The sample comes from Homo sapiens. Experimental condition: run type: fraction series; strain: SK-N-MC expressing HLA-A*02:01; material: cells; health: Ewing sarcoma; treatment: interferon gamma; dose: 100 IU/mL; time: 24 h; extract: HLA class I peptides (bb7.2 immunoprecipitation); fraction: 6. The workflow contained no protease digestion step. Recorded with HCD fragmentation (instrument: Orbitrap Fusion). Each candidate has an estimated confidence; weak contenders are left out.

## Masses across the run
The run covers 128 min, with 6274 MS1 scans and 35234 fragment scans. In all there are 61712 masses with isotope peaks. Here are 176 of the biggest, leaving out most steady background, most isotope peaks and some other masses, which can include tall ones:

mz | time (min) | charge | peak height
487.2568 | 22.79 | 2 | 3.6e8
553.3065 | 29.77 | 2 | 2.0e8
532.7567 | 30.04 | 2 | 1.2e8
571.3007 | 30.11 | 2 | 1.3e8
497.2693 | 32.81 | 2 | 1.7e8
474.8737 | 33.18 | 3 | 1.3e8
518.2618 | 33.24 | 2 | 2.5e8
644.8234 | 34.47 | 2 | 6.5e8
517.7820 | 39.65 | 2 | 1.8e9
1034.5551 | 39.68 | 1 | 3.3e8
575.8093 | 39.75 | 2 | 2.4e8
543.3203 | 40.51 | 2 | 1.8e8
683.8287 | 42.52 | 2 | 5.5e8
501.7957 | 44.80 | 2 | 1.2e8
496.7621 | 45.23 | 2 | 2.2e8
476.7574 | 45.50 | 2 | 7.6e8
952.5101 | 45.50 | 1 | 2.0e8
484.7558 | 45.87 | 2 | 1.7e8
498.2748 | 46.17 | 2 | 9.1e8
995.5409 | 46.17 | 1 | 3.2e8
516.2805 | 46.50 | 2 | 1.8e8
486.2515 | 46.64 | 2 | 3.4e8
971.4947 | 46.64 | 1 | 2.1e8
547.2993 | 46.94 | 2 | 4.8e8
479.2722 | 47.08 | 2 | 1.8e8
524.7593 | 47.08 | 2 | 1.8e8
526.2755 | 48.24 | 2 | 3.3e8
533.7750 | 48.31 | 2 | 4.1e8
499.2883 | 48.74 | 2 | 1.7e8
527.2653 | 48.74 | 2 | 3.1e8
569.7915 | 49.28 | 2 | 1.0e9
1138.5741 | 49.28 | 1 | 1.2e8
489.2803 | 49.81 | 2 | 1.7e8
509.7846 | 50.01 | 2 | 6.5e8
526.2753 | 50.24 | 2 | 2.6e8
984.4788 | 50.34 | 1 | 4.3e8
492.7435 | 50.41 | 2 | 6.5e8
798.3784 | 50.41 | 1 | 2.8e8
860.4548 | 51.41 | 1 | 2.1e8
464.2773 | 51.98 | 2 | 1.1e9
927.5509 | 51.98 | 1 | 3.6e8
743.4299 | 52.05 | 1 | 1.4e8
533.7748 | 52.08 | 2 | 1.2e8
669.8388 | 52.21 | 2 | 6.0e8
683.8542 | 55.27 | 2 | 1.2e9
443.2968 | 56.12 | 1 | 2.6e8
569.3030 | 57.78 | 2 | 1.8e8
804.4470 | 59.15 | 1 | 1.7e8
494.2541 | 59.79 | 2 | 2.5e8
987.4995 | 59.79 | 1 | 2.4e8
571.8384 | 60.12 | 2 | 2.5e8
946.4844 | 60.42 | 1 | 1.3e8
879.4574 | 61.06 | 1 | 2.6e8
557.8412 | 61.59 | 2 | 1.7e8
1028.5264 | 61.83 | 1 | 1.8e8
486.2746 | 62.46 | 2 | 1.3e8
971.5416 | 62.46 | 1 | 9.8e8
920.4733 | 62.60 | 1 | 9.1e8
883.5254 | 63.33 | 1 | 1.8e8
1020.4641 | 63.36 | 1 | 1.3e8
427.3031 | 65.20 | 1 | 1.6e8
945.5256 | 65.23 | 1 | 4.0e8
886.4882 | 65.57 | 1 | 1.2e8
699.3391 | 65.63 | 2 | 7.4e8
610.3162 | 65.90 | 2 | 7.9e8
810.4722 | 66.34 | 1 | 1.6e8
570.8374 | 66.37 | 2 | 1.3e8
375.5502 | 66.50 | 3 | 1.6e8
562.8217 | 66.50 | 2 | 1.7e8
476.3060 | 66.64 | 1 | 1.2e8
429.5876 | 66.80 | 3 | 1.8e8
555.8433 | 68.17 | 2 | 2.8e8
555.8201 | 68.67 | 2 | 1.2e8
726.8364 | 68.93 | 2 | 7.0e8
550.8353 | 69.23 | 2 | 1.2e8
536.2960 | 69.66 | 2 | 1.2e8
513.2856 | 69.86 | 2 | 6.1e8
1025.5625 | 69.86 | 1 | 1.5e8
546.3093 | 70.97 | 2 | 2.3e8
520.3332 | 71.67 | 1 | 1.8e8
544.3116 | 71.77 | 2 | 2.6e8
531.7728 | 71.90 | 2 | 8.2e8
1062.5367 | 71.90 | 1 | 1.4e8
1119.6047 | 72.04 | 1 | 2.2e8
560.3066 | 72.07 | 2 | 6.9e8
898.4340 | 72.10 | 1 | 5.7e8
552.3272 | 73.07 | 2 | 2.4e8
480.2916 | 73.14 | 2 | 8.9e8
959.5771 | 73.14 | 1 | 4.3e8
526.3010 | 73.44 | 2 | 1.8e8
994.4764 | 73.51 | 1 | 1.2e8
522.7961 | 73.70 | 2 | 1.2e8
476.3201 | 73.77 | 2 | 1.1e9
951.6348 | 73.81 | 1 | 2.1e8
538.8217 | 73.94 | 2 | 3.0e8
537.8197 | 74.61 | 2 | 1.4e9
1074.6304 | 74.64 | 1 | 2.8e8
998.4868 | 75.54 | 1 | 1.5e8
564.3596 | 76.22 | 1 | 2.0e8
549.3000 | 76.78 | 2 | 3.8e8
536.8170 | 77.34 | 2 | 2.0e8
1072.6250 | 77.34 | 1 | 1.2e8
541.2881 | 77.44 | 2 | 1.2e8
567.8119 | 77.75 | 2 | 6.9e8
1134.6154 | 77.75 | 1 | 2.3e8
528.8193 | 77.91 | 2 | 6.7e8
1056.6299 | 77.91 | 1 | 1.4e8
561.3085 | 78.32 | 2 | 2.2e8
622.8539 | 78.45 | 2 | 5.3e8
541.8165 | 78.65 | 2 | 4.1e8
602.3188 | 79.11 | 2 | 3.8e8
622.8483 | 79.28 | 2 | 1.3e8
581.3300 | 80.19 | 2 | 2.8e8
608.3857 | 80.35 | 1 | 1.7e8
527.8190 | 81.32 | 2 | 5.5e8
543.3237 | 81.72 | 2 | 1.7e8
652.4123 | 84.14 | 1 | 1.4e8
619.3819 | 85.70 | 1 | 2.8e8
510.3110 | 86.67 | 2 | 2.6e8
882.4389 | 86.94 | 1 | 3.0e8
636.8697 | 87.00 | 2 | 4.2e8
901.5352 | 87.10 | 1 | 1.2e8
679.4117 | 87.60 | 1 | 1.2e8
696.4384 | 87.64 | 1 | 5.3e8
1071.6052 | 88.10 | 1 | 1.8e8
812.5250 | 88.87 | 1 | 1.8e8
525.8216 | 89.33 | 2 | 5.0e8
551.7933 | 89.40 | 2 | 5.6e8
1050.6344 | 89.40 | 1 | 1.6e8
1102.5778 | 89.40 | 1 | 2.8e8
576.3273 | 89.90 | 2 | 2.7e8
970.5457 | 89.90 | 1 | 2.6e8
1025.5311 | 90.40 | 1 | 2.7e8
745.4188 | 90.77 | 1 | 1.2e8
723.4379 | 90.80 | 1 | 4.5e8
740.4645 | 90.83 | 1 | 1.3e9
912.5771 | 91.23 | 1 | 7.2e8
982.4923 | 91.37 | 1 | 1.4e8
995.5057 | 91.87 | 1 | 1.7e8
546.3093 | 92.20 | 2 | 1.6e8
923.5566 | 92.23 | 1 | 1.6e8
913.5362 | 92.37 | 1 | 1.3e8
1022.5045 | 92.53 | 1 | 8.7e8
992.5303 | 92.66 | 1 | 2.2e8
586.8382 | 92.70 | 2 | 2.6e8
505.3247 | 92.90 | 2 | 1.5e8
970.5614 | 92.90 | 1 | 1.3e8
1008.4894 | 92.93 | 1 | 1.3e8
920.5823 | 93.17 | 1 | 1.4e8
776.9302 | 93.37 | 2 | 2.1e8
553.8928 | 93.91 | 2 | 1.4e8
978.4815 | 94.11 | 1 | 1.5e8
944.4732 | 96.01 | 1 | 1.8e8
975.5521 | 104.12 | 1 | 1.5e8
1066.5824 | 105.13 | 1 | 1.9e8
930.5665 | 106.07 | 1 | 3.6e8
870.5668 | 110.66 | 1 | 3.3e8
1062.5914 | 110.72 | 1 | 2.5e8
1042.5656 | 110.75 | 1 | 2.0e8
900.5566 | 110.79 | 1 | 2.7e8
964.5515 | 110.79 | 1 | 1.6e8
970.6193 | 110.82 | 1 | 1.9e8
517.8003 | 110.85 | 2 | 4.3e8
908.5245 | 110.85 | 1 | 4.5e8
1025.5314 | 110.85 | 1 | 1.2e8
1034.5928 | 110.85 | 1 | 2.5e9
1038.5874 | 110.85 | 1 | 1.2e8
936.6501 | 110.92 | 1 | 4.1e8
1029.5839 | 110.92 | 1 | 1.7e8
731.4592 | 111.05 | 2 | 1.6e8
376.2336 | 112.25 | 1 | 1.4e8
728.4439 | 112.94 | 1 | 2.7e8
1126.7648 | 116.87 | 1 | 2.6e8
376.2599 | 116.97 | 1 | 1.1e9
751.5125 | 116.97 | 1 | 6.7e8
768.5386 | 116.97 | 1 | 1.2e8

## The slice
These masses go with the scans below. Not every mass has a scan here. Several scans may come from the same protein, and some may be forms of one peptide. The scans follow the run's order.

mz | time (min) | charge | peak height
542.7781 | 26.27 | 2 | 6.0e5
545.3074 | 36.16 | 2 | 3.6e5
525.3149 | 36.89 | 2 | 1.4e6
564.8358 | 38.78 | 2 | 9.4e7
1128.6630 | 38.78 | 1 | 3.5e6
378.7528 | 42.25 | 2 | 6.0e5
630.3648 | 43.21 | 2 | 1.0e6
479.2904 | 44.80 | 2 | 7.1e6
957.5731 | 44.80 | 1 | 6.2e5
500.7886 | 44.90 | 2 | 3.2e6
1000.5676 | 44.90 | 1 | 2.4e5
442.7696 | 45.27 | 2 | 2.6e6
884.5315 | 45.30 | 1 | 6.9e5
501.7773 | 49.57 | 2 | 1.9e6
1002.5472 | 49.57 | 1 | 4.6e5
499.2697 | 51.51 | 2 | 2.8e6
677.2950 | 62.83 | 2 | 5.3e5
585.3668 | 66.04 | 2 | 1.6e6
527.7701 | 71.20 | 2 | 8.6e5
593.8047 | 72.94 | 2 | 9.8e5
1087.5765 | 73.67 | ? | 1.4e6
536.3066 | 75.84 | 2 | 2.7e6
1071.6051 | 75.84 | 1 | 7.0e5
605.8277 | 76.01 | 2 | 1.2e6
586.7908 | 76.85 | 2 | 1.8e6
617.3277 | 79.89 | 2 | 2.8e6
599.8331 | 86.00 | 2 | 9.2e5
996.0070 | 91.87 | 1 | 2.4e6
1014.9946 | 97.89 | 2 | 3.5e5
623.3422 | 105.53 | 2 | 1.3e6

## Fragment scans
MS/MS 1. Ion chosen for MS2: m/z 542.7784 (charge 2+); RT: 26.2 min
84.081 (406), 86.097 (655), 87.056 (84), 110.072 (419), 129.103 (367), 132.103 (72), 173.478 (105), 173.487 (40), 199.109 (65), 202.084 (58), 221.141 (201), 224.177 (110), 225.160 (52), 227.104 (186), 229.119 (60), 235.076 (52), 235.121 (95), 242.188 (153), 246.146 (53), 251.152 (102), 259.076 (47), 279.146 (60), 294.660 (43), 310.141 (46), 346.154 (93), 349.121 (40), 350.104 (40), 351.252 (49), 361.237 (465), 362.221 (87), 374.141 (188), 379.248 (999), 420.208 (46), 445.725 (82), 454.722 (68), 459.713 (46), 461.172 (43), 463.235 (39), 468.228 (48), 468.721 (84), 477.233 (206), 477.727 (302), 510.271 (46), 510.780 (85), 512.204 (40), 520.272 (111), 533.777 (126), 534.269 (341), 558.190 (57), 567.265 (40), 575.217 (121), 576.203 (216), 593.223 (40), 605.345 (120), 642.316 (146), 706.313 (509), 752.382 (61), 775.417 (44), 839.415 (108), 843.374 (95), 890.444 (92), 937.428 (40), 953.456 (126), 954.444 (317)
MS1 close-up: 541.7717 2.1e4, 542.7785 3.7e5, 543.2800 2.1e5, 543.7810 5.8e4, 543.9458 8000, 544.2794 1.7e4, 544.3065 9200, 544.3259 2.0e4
Explained peaks: {"y1 +L": 132.103, "y2 +N": 246.146, "y6": 706.313, "y7 +H": 843.374, "b2 +KL": 242.188, "b3 +H": 379.248, "b5 +PE": 605.345, "b6 +M(ox)": 752.382, "b7 +S": 839.415, "b7 2+": 420.208, "b8 +N": 953.456, "b8 2+": 477.233, "y2-NH3": 229.119, "y6-CH4SO": 642.316, "b2-H2O": 224.177, "b2-NH3": 225.160, "b3-H2O": 361.237, "b3-NH3": 362.221, "b5-NH3 2+": 294.660, "b7-CH4SO": 775.417, "b8-H2O 2+": 468.228, "b8-NH3 2+": 468.721, "a3": 351.252, "precursor-CH4SO 2+": 510.780, "precursor-H2O 2+": 533.777, "precursor-NH3 2+": 534.269, "int. PE-CO": 199.109, "int. SN": 202.084, "int. PE": 227.104, "int. M(ox)S": 235.076, "int. HP": 235.121, "int. LH": 251.152, "int. M(ox)SN": 349.121, "int. PEM(ox)": 374.141, "int. PEM(ox)S": 461.172, "int. PEM(ox)SN": 575.217, "immonium K-NH3": 84.081, "immonium L/I": 86.097, "immonium N": 87.056, "immonium H": 110.072}
Shortlist:
1. KLHPEM(ox)SNL, 99%

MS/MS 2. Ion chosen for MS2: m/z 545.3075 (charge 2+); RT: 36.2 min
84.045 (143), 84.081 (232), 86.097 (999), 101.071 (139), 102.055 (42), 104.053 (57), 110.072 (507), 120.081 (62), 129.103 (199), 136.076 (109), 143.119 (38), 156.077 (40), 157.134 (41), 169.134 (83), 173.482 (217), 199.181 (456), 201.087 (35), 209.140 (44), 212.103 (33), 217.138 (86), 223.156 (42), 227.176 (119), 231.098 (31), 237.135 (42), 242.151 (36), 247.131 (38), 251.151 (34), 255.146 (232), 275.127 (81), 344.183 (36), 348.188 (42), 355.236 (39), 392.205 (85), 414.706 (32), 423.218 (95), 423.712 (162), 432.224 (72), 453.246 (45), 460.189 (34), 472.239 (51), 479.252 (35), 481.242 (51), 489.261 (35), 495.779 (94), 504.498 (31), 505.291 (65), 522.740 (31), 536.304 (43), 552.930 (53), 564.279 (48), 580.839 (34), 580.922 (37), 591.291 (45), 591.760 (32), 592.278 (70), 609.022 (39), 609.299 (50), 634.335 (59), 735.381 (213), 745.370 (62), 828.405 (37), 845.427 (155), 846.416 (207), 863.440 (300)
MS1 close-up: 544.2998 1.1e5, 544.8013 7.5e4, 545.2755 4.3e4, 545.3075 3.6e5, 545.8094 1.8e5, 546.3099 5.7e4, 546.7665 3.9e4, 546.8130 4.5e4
Explained peaks: {"y2 +HV": 255.146, "y3 +H": 392.205, "y4 +L": 505.291, "y5 +E": 634.335, "y6 +T": 735.381, "y7 +Q": 863.440, "y7 2+": 432.224, "b2 +LI": 227.176, "b3 +Q": 355.236, "y2-H2O": 237.135, "y7-H2O": 845.427, "y7-NH3": 846.416, "y7-H2O 2+": 423.218, "y7-NH3 2+": 423.712, "a2": 199.181, "precursor-H2O 2+": 536.304, "int. LH-CO": 223.156, "int. TE": 231.098, "int. IQ": 242.151, "int. HH-CO": 247.131, "int. LH": 251.151, "int. HH": 275.127, "int. TEL": 344.183, "int. IQTE": 472.239, "int. TELH": 481.242, "immonium E-H2O": 84.045, "immonium L/I": 86.097, "immonium Q": 101.071, "immonium E": 102.055, "immonium H": 110.072}
Shortlist:
1. LIQTELHHV, 99%

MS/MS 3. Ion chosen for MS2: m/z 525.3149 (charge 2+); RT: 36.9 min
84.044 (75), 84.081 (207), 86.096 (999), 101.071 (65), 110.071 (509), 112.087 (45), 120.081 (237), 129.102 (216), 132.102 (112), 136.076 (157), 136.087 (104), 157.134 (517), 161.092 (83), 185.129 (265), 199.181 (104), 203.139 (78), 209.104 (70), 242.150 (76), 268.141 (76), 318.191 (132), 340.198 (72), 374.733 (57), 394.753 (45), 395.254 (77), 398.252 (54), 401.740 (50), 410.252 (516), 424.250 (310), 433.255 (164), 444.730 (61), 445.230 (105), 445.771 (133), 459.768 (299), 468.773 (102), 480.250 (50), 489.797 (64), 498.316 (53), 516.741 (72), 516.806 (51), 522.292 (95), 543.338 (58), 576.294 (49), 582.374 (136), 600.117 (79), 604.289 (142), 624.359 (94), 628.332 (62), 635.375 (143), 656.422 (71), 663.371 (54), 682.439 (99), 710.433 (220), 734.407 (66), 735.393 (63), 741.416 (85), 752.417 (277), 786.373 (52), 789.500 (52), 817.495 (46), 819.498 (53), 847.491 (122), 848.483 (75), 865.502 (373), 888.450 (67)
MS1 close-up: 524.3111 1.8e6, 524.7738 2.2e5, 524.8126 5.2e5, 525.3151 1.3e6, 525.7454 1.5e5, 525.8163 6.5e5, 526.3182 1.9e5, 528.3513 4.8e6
Explained peaks: {"y1 +L": 132.102, "y2 +A": 203.139, "y3 +H": 340.198, "y5 +RQ": 624.359, "y6 +Q": 752.417, "y7 +L": 865.502, "y7 2+": 433.255, "y8 2+ +L": 489.797, "b2 +AL": 185.129, "b5 +LQR": 582.374, "b6 +Q": 710.433, "b7 +H": 847.491, "b7 2+": 424.250, "b8 2+ +A": 459.768, "y6-NH3": 735.393, "y7-NH3": 848.483, "a2": 157.134, "a6": 682.439, "a7": 819.498, "precursor-NH3 2+": 516.806, "int. HA": 209.104, "int. LQ": 242.150, "int. LQR": 398.252, "immonium Q-NH3": 84.044, "immonium L/I": 86.096, "immonium Q": 101.071, "immonium H": 110.071, "immonium R-NH3": 112.087}
Shortlist:
1. ALLQRQHAL, 99%

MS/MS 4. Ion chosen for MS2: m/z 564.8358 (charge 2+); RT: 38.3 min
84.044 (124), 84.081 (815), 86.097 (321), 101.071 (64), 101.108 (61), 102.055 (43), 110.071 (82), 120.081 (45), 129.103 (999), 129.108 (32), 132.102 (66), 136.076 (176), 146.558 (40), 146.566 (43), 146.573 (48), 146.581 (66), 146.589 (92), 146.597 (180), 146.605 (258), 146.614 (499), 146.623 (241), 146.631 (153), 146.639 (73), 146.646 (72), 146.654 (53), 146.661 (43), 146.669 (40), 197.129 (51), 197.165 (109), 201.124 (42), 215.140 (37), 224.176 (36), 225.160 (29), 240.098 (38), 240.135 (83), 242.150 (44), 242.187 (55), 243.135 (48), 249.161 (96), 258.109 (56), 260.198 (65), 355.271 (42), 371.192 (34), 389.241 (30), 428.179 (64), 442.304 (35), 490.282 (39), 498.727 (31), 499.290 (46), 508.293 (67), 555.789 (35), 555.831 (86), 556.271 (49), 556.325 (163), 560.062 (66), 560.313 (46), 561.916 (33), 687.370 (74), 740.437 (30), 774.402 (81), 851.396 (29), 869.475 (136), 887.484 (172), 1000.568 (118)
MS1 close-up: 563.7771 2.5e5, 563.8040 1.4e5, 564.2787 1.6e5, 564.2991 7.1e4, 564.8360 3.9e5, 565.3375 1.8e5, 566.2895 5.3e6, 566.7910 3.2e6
Explained peaks: {"y1 +L": 132.102, "y2 +K": 260.198, "y3 +E": 389.241, "y6 +PSN": 687.370, "y7 +S": 774.402, "y8 +L": 887.484, "y9 +L": 1000.568, "b2 +KL": 242.187, "b3 +L": 355.271, "b4 +S": 442.304, "b7 +PSN": 740.437, "b8 +E": 869.475, "b9 2+ +K": 499.290, "b2-H2O": 224.176, "b2-NH3": 225.160, "b9-H2O 2+": 490.282, "a1": 101.108, "precursor-H2O 2+": 555.831, "precursor-NH3 2+": 556.325, "int. PSNE": 428.179, "int. PSNEK": 556.271, "immonium E-H2O": 84.044, "immonium K-NH3": 84.081, "immonium L/I": 86.097, "immonium E": 102.055}
Shortlist:
1. KLLSPSNEKL, 99%

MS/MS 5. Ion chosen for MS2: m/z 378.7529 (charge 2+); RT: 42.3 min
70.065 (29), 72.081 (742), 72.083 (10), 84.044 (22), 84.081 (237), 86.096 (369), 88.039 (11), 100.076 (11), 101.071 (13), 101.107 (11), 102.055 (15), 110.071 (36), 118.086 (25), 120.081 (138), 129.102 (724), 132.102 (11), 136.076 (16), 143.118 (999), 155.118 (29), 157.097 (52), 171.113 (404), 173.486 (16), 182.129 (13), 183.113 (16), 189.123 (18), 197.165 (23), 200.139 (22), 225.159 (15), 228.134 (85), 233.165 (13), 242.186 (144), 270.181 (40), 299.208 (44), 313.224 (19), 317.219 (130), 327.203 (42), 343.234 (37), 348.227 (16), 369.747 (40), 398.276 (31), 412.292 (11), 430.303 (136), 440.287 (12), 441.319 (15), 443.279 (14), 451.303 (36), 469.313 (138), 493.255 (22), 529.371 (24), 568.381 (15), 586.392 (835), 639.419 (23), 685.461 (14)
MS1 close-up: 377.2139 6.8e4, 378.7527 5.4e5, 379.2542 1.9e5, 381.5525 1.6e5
Explained peaks: {"y1 +V": 118.086, "y2 +A": 189.123, "y3 +K": 317.219, "y4 +I": 430.303, "y5 +V": 529.371, "y6 +G": 586.392, "y7 +V": 685.461, "y7 2+": 343.234, "b2 +AV": 171.113, "b3 +G": 228.134, "b4 +V": 327.203, "b5 +I": 440.287, "b6 +K": 568.381, "b7 +A": 639.419, "y1-H2O": 100.076, "y3-H2O": 299.208, "y4-H2O": 412.292, "a2": 143.118, "a3": 200.139, "precursor-H2O 2+": 369.747, "int. VG-CO": 129.102, "int. VG": 157.097, "int. IK": 242.186, "int. GVI": 270.181, "int. IKA": 313.224, "int. GVIK": 398.276, "immonium V": 72.081, "immonium K-NH3": 84.081, "immonium L/I": 86.096, "immonium K": 101.107}
Shortlist:
1. AVGVIKAV, 70%
2. AVGVLKAV, 30%
These differ only by I and L, which have the same mass.

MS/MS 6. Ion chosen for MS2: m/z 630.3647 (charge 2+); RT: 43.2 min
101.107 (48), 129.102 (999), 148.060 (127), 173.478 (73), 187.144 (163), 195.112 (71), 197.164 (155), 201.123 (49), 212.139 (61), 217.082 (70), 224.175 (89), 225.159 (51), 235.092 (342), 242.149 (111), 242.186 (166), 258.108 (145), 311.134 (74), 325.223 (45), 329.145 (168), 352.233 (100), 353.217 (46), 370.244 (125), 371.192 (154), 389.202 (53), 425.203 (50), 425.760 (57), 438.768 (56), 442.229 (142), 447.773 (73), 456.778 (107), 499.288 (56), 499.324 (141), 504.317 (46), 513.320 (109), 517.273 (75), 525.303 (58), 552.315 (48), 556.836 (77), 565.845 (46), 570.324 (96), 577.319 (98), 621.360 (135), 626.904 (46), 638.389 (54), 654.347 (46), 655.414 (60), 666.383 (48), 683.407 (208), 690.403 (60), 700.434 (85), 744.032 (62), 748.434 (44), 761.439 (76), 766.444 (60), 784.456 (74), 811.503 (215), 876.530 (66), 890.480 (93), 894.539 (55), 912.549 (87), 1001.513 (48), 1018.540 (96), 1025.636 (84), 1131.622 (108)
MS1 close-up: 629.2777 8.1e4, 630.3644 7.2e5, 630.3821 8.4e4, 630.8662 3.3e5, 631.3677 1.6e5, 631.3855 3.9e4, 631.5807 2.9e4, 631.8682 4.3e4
Explained peaks: {"y1 +E": 148.060, "y2 +S": 235.092, "y5 +KTI": 577.319, "y6 +L": 690.403, "y7 +A": 761.439, "y8 +E": 890.480, "y9 +Q": 1018.540, "y10 +L": 1131.622, "b2 +KL": 242.186, "b3 +Q": 370.244, "b4 +E": 499.288, "b5 +A": 570.324, "b6 +L": 683.407, "b7 +K": 811.503, "b8 +T": 912.549, "b8 2+": 456.778, "b9 +I": 1025.636, "b9 2+": 513.320, "b10 2+ +S": 556.836, "y2-H2O": 217.082, "y9-NH3": 1001.513, "b2-H2O": 224.175, "b2-NH3": 225.159, "b3-H2O": 352.233, "b3-NH3": 353.217, "b5-H2O": 552.315, "b6-NH3": 666.383, "b8-H2O": 894.539, "b8-H2O 2+": 447.773, "b9-H2O 2+": 504.317, "a1": 101.107, "a6": 655.414, "precursor-H2O 2+": 621.360, "int. IS": 201.123, "int. LQ": 242.149, "int. QE": 258.108, "int. QEA-H2O": 311.134, "int. QEA": 329.145, "int. LQE": 371.192, "int. LQEA": 442.229}
Shortlist:
1. KLQEALKTISE, 99%

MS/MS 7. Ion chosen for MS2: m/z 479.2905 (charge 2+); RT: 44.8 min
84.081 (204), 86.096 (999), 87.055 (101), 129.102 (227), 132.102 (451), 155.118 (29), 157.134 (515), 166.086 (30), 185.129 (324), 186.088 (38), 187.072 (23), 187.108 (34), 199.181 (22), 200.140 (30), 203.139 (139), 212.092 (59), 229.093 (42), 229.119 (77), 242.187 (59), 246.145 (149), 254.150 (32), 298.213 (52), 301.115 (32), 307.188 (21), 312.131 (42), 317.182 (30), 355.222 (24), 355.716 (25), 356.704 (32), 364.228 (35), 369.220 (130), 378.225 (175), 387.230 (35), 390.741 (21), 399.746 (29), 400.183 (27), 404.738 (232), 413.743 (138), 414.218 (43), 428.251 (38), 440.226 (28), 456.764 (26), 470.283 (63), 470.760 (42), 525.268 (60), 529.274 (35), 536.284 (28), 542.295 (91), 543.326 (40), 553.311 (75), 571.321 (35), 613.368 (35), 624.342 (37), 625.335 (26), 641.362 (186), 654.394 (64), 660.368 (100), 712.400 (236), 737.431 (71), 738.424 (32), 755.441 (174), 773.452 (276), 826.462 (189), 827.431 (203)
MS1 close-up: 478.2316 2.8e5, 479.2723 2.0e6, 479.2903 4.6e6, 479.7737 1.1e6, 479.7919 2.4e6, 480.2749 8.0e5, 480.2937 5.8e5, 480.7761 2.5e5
Explained peaks: {"y1 +L": 132.102, "y2 +A": 203.139, "y6": 660.368, "y7 +L": 773.452, "y7 2+": 387.230, "b2 +AL": 185.129, "b3 +L": 298.213, "b6 +KNN": 654.394, "b7 +T": 755.441, "b7 2+": 378.225, "b8 2+ +A": 413.743, "b7-H2O": 737.431, "b7-H2O 2+": 369.220, "b8-H2O 2+": 404.738, "a2": 157.134, "precursor-H2O 2+": 470.283, "int. NN": 229.093, "int. LK": 242.187, "immonium K-NH3": 84.081, "immonium L/I": 86.096, "immonium N": 87.055}
Shortlist:
1. ALLKNNTAL, 98%

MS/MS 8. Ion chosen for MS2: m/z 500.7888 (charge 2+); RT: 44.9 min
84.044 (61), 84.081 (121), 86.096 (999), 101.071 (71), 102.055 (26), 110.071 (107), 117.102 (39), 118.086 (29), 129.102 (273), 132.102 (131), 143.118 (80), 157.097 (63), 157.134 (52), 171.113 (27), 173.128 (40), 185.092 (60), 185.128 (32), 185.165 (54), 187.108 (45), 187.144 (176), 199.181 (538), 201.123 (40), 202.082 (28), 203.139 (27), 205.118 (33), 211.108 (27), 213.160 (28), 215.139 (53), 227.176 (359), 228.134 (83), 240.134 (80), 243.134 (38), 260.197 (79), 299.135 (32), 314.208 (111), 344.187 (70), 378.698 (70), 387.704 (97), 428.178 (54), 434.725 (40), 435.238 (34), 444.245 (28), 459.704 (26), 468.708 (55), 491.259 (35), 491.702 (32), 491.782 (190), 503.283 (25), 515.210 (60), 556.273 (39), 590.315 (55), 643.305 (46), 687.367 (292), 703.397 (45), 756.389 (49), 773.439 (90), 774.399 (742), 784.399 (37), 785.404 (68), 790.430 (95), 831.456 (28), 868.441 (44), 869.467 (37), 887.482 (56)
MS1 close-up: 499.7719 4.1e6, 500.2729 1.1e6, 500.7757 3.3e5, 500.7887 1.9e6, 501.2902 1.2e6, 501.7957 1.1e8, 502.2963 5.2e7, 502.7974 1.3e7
Relative to scan 4, the neutral mass is about 128.09 Da lighter. Shared peaks include that scan's y1, y2, y6, y7 and y8. Shifted by that mass, divided by the ion's charge: that scan's b3 to 227.176 (b2 here), b4 to 314.208 (b3 here), b9 2+ to 435.238 (b8 2+ here).
Explained peaks: {"y1 +L": 132.102, "y2 +K": 260.197, "y4 +NE": 503.283, "y5 +S": 590.315, "y6 +P": 687.367, "y6 2+": 344.187, "y7 +S": 774.399, "y7 2+": 387.704, "y8 +L": 887.482, "y8 2+": 444.245, "b2 +LL": 227.176, "b3 +S": 314.208, "b8": 869.467, "b8 2+": 435.238, "y7-H2O": 756.389, "y7-H2O 2+": 378.698, "a2": 199.181, "precursor-H2O 2+": 491.782, "int. SP-CO": 157.097, "int. LS-CO": 173.128, "int. SP": 185.092, "int. LS": 201.123, "int. SN": 202.082, "int. PSN": 299.135, "int. PSNE": 428.178, "int. PSNEK": 556.273, "immonium E-H2O": 84.044, "immonium K-NH3": 84.081, "immonium L/I": 86.096, "immonium E": 102.055}
Shortlist:
1. LLSPSNEKL, 99%

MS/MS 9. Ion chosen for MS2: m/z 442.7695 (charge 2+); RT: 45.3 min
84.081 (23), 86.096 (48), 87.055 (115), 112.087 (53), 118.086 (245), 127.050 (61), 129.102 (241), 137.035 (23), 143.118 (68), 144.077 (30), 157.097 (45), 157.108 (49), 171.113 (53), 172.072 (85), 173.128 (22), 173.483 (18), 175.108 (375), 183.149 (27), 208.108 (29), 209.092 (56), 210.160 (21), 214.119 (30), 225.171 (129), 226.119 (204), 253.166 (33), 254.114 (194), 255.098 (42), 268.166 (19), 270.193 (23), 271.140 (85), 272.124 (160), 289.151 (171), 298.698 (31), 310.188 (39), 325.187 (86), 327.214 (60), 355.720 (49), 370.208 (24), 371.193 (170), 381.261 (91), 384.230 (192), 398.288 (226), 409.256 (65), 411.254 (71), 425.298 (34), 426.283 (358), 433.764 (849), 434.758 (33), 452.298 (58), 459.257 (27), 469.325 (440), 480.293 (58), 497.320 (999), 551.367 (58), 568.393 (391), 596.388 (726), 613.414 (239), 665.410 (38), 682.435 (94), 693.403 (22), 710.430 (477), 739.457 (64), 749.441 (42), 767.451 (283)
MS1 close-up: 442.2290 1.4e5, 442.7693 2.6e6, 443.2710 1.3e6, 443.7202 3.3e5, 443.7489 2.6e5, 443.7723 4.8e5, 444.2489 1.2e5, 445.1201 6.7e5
Explained peaks: {"y1 +V": 118.086, "y2 +G": 175.108, "y3 +N": 289.151, "y5 +AV": 459.257, "b2 +RI": 270.193, "b3 +G": 327.214, "b4 +V": 426.283, "b5 +A": 497.320, "b6 +V": 596.388, "b6 2+": 298.698, "b7 +N": 710.430, "b7 2+": 355.720, "b8 +G": 767.451, "b8 2+": 384.230, "y2-H2O": 157.097, "y3-H2O": 271.140, "y3-NH3": 272.124, "y4-H2O": 370.208, "y4-NH3": 371.193, "b2-NH3": 253.166, "b3-NH3": 310.188, "b4-NH3": 409.256, "b5-NH3": 480.293, "b7-NH3": 693.403, "b8-H2O": 749.441, "a4": 398.288, "a5": 469.325, "a6": 568.393, "a7": 682.435, "a8": 739.457, "precursor-H2O 2+": 433.764, "int. IG-CO": 143.118, "int. NG-CO": 144.077, "int. IG": 171.113, "int. NG": 172.072, "int. VN": 214.119, "immonium L/I": 86.096, "immonium N": 87.055, "immonium R-NH3": 112.087}
Shortlist:
1. RIGVAVNGV, 99%

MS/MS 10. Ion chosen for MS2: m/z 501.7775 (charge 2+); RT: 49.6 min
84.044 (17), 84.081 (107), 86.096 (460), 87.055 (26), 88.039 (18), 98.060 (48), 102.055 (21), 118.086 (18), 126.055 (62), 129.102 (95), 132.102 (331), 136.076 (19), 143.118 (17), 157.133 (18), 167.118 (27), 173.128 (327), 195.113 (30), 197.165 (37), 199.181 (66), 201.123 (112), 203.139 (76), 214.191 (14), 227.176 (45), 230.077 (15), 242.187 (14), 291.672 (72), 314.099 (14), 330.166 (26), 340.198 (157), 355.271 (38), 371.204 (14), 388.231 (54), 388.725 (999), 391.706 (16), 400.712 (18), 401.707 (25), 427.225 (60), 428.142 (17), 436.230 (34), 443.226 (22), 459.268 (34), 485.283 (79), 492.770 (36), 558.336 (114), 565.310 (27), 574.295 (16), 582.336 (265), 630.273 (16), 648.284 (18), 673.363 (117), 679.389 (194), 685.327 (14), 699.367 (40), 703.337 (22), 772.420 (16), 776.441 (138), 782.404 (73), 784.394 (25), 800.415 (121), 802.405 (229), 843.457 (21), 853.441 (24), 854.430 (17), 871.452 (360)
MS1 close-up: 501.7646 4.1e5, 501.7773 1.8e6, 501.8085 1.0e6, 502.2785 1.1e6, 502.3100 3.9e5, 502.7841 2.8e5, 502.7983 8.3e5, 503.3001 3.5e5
Explained peaks: {"y1 +L": 132.102, "y2 +A": 203.139, "y6": 648.284, "b2 +KI": 242.187, "b3 +L": 355.271, "b6 +NDD": 699.367, "b7 +T": 800.415, "b7 2+": 400.712, "b8 +A": 871.452, "b8 2+": 436.230, "y6-H2O": 630.273, "b7-H2O": 782.404, "b7-H2O 2+": 391.706, "b8-H2O": 853.441, "b8-NH3": 854.430, "b8-H2O 2+": 427.225, "a2": 214.191, "a7": 772.420, "a8": 843.457, "precursor-H2O 2+": 492.770, "immonium K-NH3": 84.081, "immonium L/I": 86.096, "immonium N": 87.055, "immonium D": 88.039}
Shortlist:
1. KILNDDTAL, 95%

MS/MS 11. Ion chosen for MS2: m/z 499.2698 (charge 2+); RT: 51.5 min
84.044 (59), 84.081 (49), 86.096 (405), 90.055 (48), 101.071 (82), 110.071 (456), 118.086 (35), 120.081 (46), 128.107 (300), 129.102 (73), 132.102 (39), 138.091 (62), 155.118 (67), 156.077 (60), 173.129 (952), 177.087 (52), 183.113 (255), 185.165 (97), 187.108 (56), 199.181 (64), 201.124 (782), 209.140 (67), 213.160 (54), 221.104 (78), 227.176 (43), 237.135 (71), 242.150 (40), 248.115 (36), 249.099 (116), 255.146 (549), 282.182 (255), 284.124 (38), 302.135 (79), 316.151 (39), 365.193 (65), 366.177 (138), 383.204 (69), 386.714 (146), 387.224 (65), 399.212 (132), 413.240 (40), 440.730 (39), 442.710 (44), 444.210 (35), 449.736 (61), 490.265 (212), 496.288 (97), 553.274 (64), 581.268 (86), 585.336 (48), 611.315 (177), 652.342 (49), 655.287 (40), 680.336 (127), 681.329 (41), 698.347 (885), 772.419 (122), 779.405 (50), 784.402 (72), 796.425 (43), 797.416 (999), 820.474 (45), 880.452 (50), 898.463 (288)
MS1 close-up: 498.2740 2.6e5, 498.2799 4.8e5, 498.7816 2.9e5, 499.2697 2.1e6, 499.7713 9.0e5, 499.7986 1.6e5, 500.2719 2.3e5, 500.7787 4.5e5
Explained peaks: {"y1 +V": 118.086, "y2 +H": 255.146, "y3 +Q": 383.204, "y4 +L": 496.288, "y5 +D": 611.315, "y6 +S": 698.347, "y7 +V": 797.416, "y7 2+": 399.212, "y8 +T": 898.463, "y8 2+": 449.736, "b2 +VT": 201.124, "b4 +VS": 387.224, "b8": 880.452, "b8 2+": 440.730, "y2-H2O": 237.135, "y3-H2O": 365.193, "y3-NH3": 366.177, "y6-H2O": 680.336, "y7-H2O": 779.405, "b2-H2O": 183.113, "b3-H2O": 282.182, "a2": 173.129, "precursor-H2O 2+": 490.265, "int. VS": 187.108, "int. LQ": 242.150, "int. VSD-H2O": 284.124, "int. VSD": 302.135, "int. SDL": 316.151, "int. SDLQ": 444.210, "immonium Q-NH3": 84.044, "immonium L/I": 86.096, "immonium Q": 101.071, "immonium H": 110.071}
Shortlist:
1. VTVSDLQHV, 99%

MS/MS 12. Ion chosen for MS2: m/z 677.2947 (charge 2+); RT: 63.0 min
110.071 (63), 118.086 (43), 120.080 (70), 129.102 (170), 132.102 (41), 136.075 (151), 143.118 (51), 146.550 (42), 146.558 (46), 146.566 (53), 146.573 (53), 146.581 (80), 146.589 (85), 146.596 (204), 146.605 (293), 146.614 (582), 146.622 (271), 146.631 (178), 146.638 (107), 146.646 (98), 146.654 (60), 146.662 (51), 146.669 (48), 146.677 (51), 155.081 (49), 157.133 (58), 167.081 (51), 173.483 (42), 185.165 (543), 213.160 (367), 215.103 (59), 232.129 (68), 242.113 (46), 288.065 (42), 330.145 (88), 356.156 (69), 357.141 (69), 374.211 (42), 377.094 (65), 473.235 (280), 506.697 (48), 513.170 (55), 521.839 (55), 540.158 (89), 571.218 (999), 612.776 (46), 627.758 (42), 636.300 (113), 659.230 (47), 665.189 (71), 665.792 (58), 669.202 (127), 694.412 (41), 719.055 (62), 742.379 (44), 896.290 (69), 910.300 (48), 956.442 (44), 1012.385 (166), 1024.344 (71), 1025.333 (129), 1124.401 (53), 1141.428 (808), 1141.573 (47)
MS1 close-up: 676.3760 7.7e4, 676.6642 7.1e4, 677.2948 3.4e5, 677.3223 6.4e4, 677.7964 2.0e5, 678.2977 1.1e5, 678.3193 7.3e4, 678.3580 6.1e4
Explained peaks: -
Shortlist: no confident match

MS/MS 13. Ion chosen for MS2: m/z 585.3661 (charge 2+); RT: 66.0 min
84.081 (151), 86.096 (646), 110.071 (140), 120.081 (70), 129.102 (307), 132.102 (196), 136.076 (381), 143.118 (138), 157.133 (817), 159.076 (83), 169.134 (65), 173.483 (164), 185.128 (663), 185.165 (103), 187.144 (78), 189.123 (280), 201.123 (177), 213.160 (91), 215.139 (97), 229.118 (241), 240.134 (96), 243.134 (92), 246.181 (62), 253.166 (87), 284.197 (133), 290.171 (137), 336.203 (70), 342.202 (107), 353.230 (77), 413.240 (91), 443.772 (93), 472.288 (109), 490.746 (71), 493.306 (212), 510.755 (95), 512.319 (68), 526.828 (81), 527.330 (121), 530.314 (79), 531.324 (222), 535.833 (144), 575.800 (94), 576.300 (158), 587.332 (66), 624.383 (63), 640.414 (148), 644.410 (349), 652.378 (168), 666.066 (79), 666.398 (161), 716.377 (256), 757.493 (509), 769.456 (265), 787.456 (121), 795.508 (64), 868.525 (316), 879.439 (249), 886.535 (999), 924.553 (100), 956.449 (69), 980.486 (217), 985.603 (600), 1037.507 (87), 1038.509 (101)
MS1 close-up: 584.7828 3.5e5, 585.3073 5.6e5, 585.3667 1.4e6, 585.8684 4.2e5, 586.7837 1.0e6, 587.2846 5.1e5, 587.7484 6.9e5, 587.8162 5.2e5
Explained peaks: {"y2 +KV": 246.181, "y4 +RE": 531.324, "y5 +L": 644.410, "y6 +L": 757.493, "y7 +E": 886.535, "y7 2+": 443.772, "y8 +V": 985.603, "y8 2+": 493.306, "b2 +AL": 185.128, "b3 +V": 284.197, "b4 +E": 413.240, "b7 +LLR": 795.508, "b8 +E": 924.553, "b9 2+ +K": 526.828, "y7-H2O": 868.525, "a2": 157.133, "int. LV-CO": 185.165, "int. VE-CO": 201.123, "int. LV": 213.160, "int. EL-CO": 215.139, "int. VE": 229.118, "int. EL": 243.134, "int. LVE": 342.202, "int. ELLR": 512.319, "int. LREK": 527.330, "immonium K-NH3": 84.081, "immonium L/I": 86.096}
Shortlist:
1. ALVELLREKV, 99%

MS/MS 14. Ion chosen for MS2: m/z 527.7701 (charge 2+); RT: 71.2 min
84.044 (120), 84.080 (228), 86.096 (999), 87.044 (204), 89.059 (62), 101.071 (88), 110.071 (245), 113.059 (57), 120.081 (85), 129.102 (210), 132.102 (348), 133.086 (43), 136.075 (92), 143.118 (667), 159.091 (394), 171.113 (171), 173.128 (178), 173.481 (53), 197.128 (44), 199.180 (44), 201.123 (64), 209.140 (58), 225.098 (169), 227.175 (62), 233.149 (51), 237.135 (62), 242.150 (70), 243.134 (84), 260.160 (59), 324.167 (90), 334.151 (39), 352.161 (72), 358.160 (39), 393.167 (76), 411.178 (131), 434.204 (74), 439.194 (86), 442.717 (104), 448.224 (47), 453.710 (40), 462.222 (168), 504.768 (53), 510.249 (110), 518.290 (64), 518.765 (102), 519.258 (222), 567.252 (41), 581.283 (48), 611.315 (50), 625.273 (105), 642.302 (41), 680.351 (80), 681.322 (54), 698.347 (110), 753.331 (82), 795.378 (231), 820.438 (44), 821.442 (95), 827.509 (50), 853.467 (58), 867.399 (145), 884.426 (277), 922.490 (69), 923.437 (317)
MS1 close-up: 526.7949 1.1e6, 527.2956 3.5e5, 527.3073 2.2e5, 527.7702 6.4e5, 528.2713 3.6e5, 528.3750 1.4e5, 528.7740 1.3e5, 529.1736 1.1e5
Explained peaks: {"y1 +L": 132.102, "y2 +Q": 260.160, "y5 +HVD": 611.315, "y6 +S": 698.347, "y7 +W": 884.426, "y7 2+": 442.717, "b2 +GL": 171.113, "b5 +WSH": 581.283, "b6 +V": 680.351, "b7 +D": 795.378, "b8 +Q": 923.437, "b8 2+": 462.222, "y2-H2O": 242.150, "y2-NH3": 243.134, "y3-NH3": 358.160, "y6-NH3": 681.322, "y7-NH3": 867.399, "y7-NH3 2+": 434.204, "b8-NH3 2+": 453.710, "a2": 143.118, "precursor-H2O 2+": 518.765, "precursor-NH3 2+": 519.258, "int. HV-CO": 209.140, "int. SH": 225.098, "int. HV": 237.135, "int. SHV": 324.167, "int. HVD": 352.161, "int. WSH-H2O": 393.167, "int. WSH": 411.178, "int. SHVD": 439.194, "int. WSHV": 510.249, "immonium Q-NH3": 84.044, "immonium L/I": 86.096, "immonium Q": 101.071, "immonium H": 110.071, "immonium W": 159.091}
Shortlist:
1. GLWSHVDQL, 99%

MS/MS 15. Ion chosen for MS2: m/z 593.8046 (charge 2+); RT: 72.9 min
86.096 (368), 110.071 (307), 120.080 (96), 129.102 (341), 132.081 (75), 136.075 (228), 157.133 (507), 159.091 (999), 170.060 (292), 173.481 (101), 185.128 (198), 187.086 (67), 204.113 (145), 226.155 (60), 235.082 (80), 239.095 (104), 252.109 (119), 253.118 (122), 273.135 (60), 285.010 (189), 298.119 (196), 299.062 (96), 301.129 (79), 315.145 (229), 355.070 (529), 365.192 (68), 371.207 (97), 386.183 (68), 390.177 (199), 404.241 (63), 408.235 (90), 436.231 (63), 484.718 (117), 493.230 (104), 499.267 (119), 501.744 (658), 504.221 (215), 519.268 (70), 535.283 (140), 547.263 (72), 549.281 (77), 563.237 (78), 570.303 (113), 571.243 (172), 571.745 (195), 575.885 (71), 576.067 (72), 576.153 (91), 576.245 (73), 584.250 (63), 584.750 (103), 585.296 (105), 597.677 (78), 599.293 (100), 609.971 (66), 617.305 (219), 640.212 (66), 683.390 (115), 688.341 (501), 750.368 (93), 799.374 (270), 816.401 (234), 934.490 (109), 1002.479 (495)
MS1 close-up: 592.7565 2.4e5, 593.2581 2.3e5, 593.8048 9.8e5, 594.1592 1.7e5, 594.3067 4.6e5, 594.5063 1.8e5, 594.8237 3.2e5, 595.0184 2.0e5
Explained peaks: {"y2 +YA": 253.118, "y3 +H": 390.177, "y4 +N": 504.221, "y5 +L": 617.305, "y6 +A": 688.341, "y7 +Q": 816.401, "y8 +W": 1002.479, "y8 2+": 501.744, "b2 +AI": 185.128, "b3 +W": 371.207, "b4 +Q": 499.267, "b5 +A": 570.303, "b6 +L": 683.390, "b8 +NH": 934.490, "b9 2+ +Y": 549.281, "y7-NH3": 799.374, "y8-NH3 2+": 493.230, "a2": 157.133, "precursor-NH3 2+": 585.296, "int. NH": 252.109, "int. HY-CO": 273.135, "int. HY": 301.129, "int. WQ": 315.145, "int. LNH": 365.192, "int. WQA": 386.183, "int. ALNH": 436.231, "immonium L/I": 86.096, "immonium H": 110.071, "immonium Y": 136.075, "immonium W": 159.091}
Shortlist:
1. AIWQALNHYA, 99%

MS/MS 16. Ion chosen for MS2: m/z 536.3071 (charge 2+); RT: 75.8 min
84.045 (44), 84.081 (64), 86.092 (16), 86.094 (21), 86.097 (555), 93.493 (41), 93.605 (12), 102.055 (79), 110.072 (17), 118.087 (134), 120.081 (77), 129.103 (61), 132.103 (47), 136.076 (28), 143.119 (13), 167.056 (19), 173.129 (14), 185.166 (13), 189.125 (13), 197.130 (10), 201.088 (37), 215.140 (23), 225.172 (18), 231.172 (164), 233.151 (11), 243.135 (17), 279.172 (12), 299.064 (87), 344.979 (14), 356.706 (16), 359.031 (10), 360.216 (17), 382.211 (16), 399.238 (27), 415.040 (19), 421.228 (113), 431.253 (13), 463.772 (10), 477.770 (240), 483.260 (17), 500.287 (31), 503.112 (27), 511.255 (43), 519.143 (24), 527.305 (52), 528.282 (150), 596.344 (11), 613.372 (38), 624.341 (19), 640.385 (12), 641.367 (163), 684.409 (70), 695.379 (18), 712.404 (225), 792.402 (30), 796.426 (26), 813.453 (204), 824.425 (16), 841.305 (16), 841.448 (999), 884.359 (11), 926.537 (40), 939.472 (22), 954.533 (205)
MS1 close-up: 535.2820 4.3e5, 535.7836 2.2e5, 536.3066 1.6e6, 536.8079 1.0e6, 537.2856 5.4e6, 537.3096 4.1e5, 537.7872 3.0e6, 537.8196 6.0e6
Explained peaks: {"y1 +V": 118.087, "y2 +L": 231.172, "y3 +E": 360.216, "y4 +A": 431.253, "b3 +RLE": 399.238, "b4 +E": 528.282, "b5 +I": 641.367, "b6 +A": 712.404, "b6 2+": 356.706, "b7 +E": 841.448, "b7 2+": 421.228, "b8 +L": 954.533, "b8 2+": 477.770, "b3-NH3": 382.211, "b4-NH3": 511.255, "b5-NH3": 624.341, "b6-NH3": 695.379, "b7-NH3": 824.425, "a4": 500.287, "a5": 613.372, "a6": 684.409, "a7": 813.453, "a8": 926.537, "precursor-H2O 2+": 527.305, "int. AE": 201.088, "int. LE-CO": 215.140, "int. LE": 243.135, "immonium E-H2O": 84.045, "immonium L/I": 86.097, "immonium E": 102.055}
Shortlist:
1. RLEEIAELV, 99%

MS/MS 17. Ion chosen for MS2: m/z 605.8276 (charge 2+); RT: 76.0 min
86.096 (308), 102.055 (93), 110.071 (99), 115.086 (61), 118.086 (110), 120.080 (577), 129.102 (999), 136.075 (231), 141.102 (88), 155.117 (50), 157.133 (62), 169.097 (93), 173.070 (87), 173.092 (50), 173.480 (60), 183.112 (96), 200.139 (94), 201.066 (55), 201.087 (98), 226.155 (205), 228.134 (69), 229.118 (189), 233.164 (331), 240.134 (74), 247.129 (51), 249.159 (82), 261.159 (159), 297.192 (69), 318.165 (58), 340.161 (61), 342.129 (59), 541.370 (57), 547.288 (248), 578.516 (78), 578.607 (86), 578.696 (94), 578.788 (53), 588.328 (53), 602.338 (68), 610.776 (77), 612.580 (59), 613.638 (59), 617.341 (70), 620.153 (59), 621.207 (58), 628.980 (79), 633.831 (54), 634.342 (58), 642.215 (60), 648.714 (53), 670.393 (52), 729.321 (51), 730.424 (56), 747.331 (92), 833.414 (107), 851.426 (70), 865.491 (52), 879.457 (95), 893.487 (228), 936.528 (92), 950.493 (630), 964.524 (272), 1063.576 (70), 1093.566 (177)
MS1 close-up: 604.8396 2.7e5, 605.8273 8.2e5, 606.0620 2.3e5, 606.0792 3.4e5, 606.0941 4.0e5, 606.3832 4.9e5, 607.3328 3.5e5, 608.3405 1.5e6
Explained peaks: {"y1 +V": 118.086, "y2 +E": 247.129, "y3 +A": 318.165, "y7": 879.457, "y8 +A": 950.493, "y9 +L": 1063.576, "b2 +FL": 261.159, "b5 +AER": 617.341, "b6 +L": 730.424, "b7 +Y": 893.487, "b8 +A": 964.524, "b9 +E": 1093.566, "b9 2+": 547.288, "y2-H2O": 229.118, "a2": 233.164, "a7": 865.491, "a8": 936.528, "int. AE-CO": 173.092, "int. AE": 201.087, "immonium L/I": 86.096, "immonium E": 102.055, "immonium F": 120.080, "immonium Y": 136.075}
Shortlist:
1. FLAERLYAEV, 99%

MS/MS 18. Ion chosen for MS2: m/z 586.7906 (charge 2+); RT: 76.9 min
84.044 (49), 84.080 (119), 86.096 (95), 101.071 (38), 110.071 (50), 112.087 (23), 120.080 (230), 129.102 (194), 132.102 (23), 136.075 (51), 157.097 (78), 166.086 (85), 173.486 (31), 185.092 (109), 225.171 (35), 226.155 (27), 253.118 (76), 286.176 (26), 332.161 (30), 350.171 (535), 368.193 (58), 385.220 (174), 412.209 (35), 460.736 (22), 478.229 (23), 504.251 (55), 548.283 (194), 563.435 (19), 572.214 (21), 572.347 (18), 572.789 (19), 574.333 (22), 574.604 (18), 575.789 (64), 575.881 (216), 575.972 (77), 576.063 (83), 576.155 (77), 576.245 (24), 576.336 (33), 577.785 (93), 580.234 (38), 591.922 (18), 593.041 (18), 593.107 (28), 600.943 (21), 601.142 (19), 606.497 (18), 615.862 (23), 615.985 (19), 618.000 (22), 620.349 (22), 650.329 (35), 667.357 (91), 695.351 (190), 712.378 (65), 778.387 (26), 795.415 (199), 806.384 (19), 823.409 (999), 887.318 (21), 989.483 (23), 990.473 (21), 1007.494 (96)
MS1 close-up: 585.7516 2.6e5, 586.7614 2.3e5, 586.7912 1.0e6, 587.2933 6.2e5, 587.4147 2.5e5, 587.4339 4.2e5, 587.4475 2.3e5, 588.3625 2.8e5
Explained peaks: {"y1 +F": 166.086, "y2 +S": 253.118, "y3 +P": 350.171, "y4 +Q": 478.229, "b3 +RLD": 385.220, "b4 +Y": 548.283, "b5 +F": 695.351, "b6 +Q": 823.409, "b6 2+": 412.209, "b7 2+ +P": 460.736, "b8 +S": 1007.494, "b8 2+": 504.251, "y3-H2O": 332.161, "b3-NH3": 368.193, "b6-NH3": 806.384, "b8-H2O": 989.483, "b8-NH3": 990.473, "a5": 667.357, "a6": 795.415, "precursor-H2O 2+": 577.785, "int. PS-CO": 157.097, "int. PS": 185.092, "immonium Q-NH3": 84.044, "immonium L/I": 86.096, "immonium Q": 101.071, "immonium R-NH3": 112.087, "immonium F": 120.080, "immonium Y": 136.075}
Shortlist:
1. RLDYFQPSF, 99%

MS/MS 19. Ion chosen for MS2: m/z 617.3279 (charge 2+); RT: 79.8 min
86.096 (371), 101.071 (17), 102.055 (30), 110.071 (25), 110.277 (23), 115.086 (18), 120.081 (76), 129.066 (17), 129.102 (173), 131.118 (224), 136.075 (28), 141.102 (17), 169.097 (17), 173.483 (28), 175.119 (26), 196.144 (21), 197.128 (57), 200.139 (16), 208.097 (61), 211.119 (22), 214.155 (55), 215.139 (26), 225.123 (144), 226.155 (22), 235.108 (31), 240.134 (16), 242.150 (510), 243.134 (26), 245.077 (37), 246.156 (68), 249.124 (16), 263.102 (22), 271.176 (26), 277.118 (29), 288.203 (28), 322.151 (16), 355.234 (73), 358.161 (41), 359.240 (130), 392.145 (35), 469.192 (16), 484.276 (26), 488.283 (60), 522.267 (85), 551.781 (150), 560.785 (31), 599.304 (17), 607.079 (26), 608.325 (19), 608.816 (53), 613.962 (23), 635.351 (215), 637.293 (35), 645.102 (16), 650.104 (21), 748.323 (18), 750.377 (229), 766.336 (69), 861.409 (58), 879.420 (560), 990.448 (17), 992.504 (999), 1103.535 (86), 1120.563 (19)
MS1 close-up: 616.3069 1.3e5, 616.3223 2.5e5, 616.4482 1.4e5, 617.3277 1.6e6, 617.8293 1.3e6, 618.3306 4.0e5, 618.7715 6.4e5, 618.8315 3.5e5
Explained peaks: {"y2 +RI": 288.203, "y3 +A": 359.240, "y4 +E": 488.283, "y5 +F": 635.351, "y6 +D": 750.377, "y7 +E": 879.420, "y8 +I": 992.504, "y9 +Q": 1120.563, "y9 2+": 560.785, "b2 +LQ": 242.150, "b3 +I": 355.234, "b4 +E": 484.276, "b5 +D": 599.304, "b9 2+": 551.781, "y2-NH3": 271.176, "y7-H2O": 861.409, "y9-NH3": 1103.535, "b2-NH3": 225.123, "a2": 214.155, "precursor-H2O 2+": 608.325, "precursor-NH3 2+": 608.816, "int. IE-CO": 215.139, "int. DF-CO": 235.108, "int. IE": 243.134, "int. ED": 245.077, "int. FE-CO": 249.124, "int. DF": 263.102, "int. FE": 277.118, "int. IED": 358.161, "int. EDF": 392.145, "immonium L/I": 86.096, "immonium Q": 101.071, "immonium E": 102.055, "immonium F": 120.081}
Shortlist:
1. LQIEDFEARI, 99%

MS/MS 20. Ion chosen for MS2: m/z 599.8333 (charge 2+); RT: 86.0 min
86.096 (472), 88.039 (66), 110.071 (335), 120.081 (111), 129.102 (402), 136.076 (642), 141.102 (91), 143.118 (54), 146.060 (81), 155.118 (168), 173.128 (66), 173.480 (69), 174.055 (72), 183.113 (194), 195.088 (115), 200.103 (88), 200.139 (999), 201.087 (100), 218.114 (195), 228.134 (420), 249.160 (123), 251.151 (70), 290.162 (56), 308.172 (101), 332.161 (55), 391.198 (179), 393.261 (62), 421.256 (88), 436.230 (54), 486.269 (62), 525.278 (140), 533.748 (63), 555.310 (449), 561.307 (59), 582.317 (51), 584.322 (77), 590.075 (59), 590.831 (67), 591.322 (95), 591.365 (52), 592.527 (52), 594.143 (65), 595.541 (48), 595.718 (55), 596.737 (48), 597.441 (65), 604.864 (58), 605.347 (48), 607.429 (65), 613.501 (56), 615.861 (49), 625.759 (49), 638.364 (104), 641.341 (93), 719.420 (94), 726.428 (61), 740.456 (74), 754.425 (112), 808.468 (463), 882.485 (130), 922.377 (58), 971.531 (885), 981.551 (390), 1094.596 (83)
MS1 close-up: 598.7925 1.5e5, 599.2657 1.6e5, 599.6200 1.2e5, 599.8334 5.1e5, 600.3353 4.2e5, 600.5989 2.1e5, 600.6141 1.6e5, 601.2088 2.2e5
Explained peaks: {"y2 +QA": 218.114, "y5 +HGL": 525.278, "y6 +L": 638.364, "y8 +GL": 808.468, "y9 +Y": 971.531, "y9 2+": 486.269, "b2 +NL": 228.134, "b3 +Y": 391.198, "b5 +GL": 561.307, "b9": 981.551, "b10 2+ +Q": 555.310, "y2-H2O": 200.103, "y2-NH3": 201.087, "a2": 200.139, "precursor-H2O 2+": 590.831, "precursor-NH3 2+": 591.322, "int. HG": 195.088, "int. LH": 251.151, "int. LHG": 308.172, "int. GLLH": 421.256, "int. HGLQ": 436.230, "immonium L/I": 86.096, "immonium H": 110.071, "immonium Y": 136.076}
Shortlist:
1. NLYGLLHGLQA, 99%

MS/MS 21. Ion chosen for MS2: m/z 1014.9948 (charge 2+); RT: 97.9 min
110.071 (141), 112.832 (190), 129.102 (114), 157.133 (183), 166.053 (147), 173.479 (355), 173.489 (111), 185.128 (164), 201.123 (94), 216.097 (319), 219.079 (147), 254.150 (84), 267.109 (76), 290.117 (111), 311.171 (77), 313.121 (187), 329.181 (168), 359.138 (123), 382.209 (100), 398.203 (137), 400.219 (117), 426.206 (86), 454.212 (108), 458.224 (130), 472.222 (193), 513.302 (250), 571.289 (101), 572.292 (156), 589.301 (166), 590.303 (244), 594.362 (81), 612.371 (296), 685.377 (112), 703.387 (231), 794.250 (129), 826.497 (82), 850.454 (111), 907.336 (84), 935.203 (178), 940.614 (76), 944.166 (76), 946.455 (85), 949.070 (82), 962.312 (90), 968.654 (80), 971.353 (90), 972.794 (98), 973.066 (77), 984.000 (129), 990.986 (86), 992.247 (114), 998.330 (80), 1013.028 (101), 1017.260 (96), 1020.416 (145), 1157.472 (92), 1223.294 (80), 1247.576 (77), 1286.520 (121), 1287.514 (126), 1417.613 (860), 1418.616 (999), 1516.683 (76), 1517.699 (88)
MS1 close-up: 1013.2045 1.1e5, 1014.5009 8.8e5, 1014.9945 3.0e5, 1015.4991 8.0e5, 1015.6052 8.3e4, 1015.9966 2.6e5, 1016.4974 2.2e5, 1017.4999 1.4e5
Explained peaks: -
Shortlist: not identified

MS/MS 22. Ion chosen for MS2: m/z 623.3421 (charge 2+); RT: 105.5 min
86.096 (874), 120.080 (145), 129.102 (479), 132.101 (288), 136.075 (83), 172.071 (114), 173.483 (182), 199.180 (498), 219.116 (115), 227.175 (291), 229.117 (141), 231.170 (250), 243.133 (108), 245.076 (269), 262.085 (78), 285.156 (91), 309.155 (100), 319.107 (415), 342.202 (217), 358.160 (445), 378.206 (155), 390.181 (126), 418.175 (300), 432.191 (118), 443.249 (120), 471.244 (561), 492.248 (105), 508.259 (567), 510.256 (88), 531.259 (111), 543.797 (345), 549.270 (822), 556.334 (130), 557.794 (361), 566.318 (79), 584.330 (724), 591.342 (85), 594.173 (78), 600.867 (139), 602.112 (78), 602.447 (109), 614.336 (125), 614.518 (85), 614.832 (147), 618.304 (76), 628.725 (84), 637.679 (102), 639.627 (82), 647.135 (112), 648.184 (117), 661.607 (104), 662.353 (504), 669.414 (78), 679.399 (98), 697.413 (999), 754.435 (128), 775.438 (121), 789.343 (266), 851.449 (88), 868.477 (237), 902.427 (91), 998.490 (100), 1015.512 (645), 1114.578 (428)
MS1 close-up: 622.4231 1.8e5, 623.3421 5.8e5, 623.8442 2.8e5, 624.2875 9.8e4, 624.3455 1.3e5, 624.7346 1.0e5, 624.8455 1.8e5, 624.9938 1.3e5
Explained peaks: {"y1 +L": 132.101, "y2 +V": 231.170, "y3 +M(ox)": 378.206, "y4 +N": 492.248, "y5 +G": 549.270, "y6 +L": 662.353, "y7 +L": 775.438, "b2 +IL": 227.175, "b3 +D": 342.202, "b4 +E": 471.244, "b5 +L": 584.330, "b6 +L": 697.413, "b7 +G": 754.435, "b8 +N": 868.477, "b9 +M(ox)": 1015.512, "b10 +V": 1114.578, "b5-H2O": 566.318, "b6-H2O": 679.399, "b8-NH3": 851.449, "b9-NH3": 998.490, "a2": 199.180, "a4": 443.249, "a5": 556.334, "a6": 669.414, "precursor-CH4SO 2+": 591.342, "precursor-H2O 2+": 614.336, "precursor-NH3 2+": 614.832, "int. GN": 172.071, "int. LD": 229.117, "int. EL": 243.133, "int. DE": 245.076, "int. NM(ox)": 262.085, "int. LGN": 285.156, "int. GNM(ox)": 319.107, "int. LDE": 358.160, "int. GNM(ox)V": 418.175, "int. LGNM(ox)": 432.191, "immonium L/I": 86.096}
Shortlist:
1. ILDELLGNM(ox)VL, 99%

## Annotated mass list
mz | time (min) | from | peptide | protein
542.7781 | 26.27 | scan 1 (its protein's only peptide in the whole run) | KLHPEM(ox)SNL | UBTF (rests on one peptide)
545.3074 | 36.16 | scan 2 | LIQTELHHV | ARHGEF2
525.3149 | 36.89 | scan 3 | ALLQRQHAL | ARHGEF2
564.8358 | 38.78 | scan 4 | KLLSPSNEKL | USP10
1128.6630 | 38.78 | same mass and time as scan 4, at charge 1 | KLLSPSNEKL | USP10
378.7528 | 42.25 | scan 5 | AVGVIKAV (I or L uncertain) | EEF1A1 (or a close relative)
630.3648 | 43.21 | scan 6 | KLQEALKTISE | PRR11
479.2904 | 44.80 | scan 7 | ALLKNNTAL | ARHGEF2
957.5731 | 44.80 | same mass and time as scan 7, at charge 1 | ALLKNNTAL | ARHGEF2
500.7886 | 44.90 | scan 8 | LLSPSNEKL | USP10
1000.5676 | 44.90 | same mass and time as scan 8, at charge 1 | LLSPSNEKL | USP10
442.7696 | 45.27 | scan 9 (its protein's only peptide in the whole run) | RIGVAVNGV | TCEA3 (rests on one peptide)
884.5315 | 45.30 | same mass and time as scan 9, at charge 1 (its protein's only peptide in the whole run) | RIGVAVNGV | TCEA3 (rests on one peptide)
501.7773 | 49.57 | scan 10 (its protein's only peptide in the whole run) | KILNDDTAL | RAD23B (rests on one peptide)
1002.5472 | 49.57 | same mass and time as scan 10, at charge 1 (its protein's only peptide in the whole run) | KILNDDTAL | RAD23B (rests on one peptide)
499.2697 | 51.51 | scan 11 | VTVSDLQHV | PRR11
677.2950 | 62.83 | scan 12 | not assigned | -
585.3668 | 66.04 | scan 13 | ALVELLREKV | ARHGEF2
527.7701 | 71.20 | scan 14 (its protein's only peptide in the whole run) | GLWSHVDQL | EMILIN3 (rests on one peptide)
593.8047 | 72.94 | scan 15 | AIWQALNHYA | CDC27
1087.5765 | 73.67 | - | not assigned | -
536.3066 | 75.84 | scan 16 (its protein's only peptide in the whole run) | RLEEIAELV | PPP4R3A (rests on one peptide)
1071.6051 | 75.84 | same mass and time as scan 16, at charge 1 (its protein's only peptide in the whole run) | RLEEIAELV | PPP4R3A (rests on one peptide)
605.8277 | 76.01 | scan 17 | FLAERLYAEV | CDC27
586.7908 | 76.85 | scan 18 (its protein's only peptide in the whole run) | RLDYFQPSF | BIN3 (rests on one peptide)
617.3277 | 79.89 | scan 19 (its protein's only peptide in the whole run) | LQIEDFEARI | NDUFA13 (rests on one peptide)
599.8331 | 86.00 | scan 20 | NLYGLLHGLQA | ARHGEF2
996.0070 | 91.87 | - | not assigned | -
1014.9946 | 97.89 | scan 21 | not assigned | -
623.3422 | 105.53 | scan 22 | ILDELLGNM(ox)VL | IRF3

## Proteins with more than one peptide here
- Scans 2, 3, 7, 13 and 20: 5 peptides of Rho guanine nucleotide exchange factor 2 (ARHGEF2, Q92974). These scans cover residues 97-105, 243-251, 603-612, 744-754 and 805-813 of its 986 residues.
- Scans 4 and 8: 2 peptides of Ubiquitin carboxyl-terminal hydrolase 10 (USP10, Q14694). These scans cover residues 544-553 of its 798 residues.
- Scans 6 and 11: 2 peptides of Proline-rich protein 11 (PRR11, Q96HE9). These scans cover residues 128-138 and 260-268 of its 360 residues.
- Scans 15 and 17: 2 peptides of Cell division cycle protein 27 homolog (CDC27, P30260). These scans cover residues 11-20 and 26-35 of its 824 residues.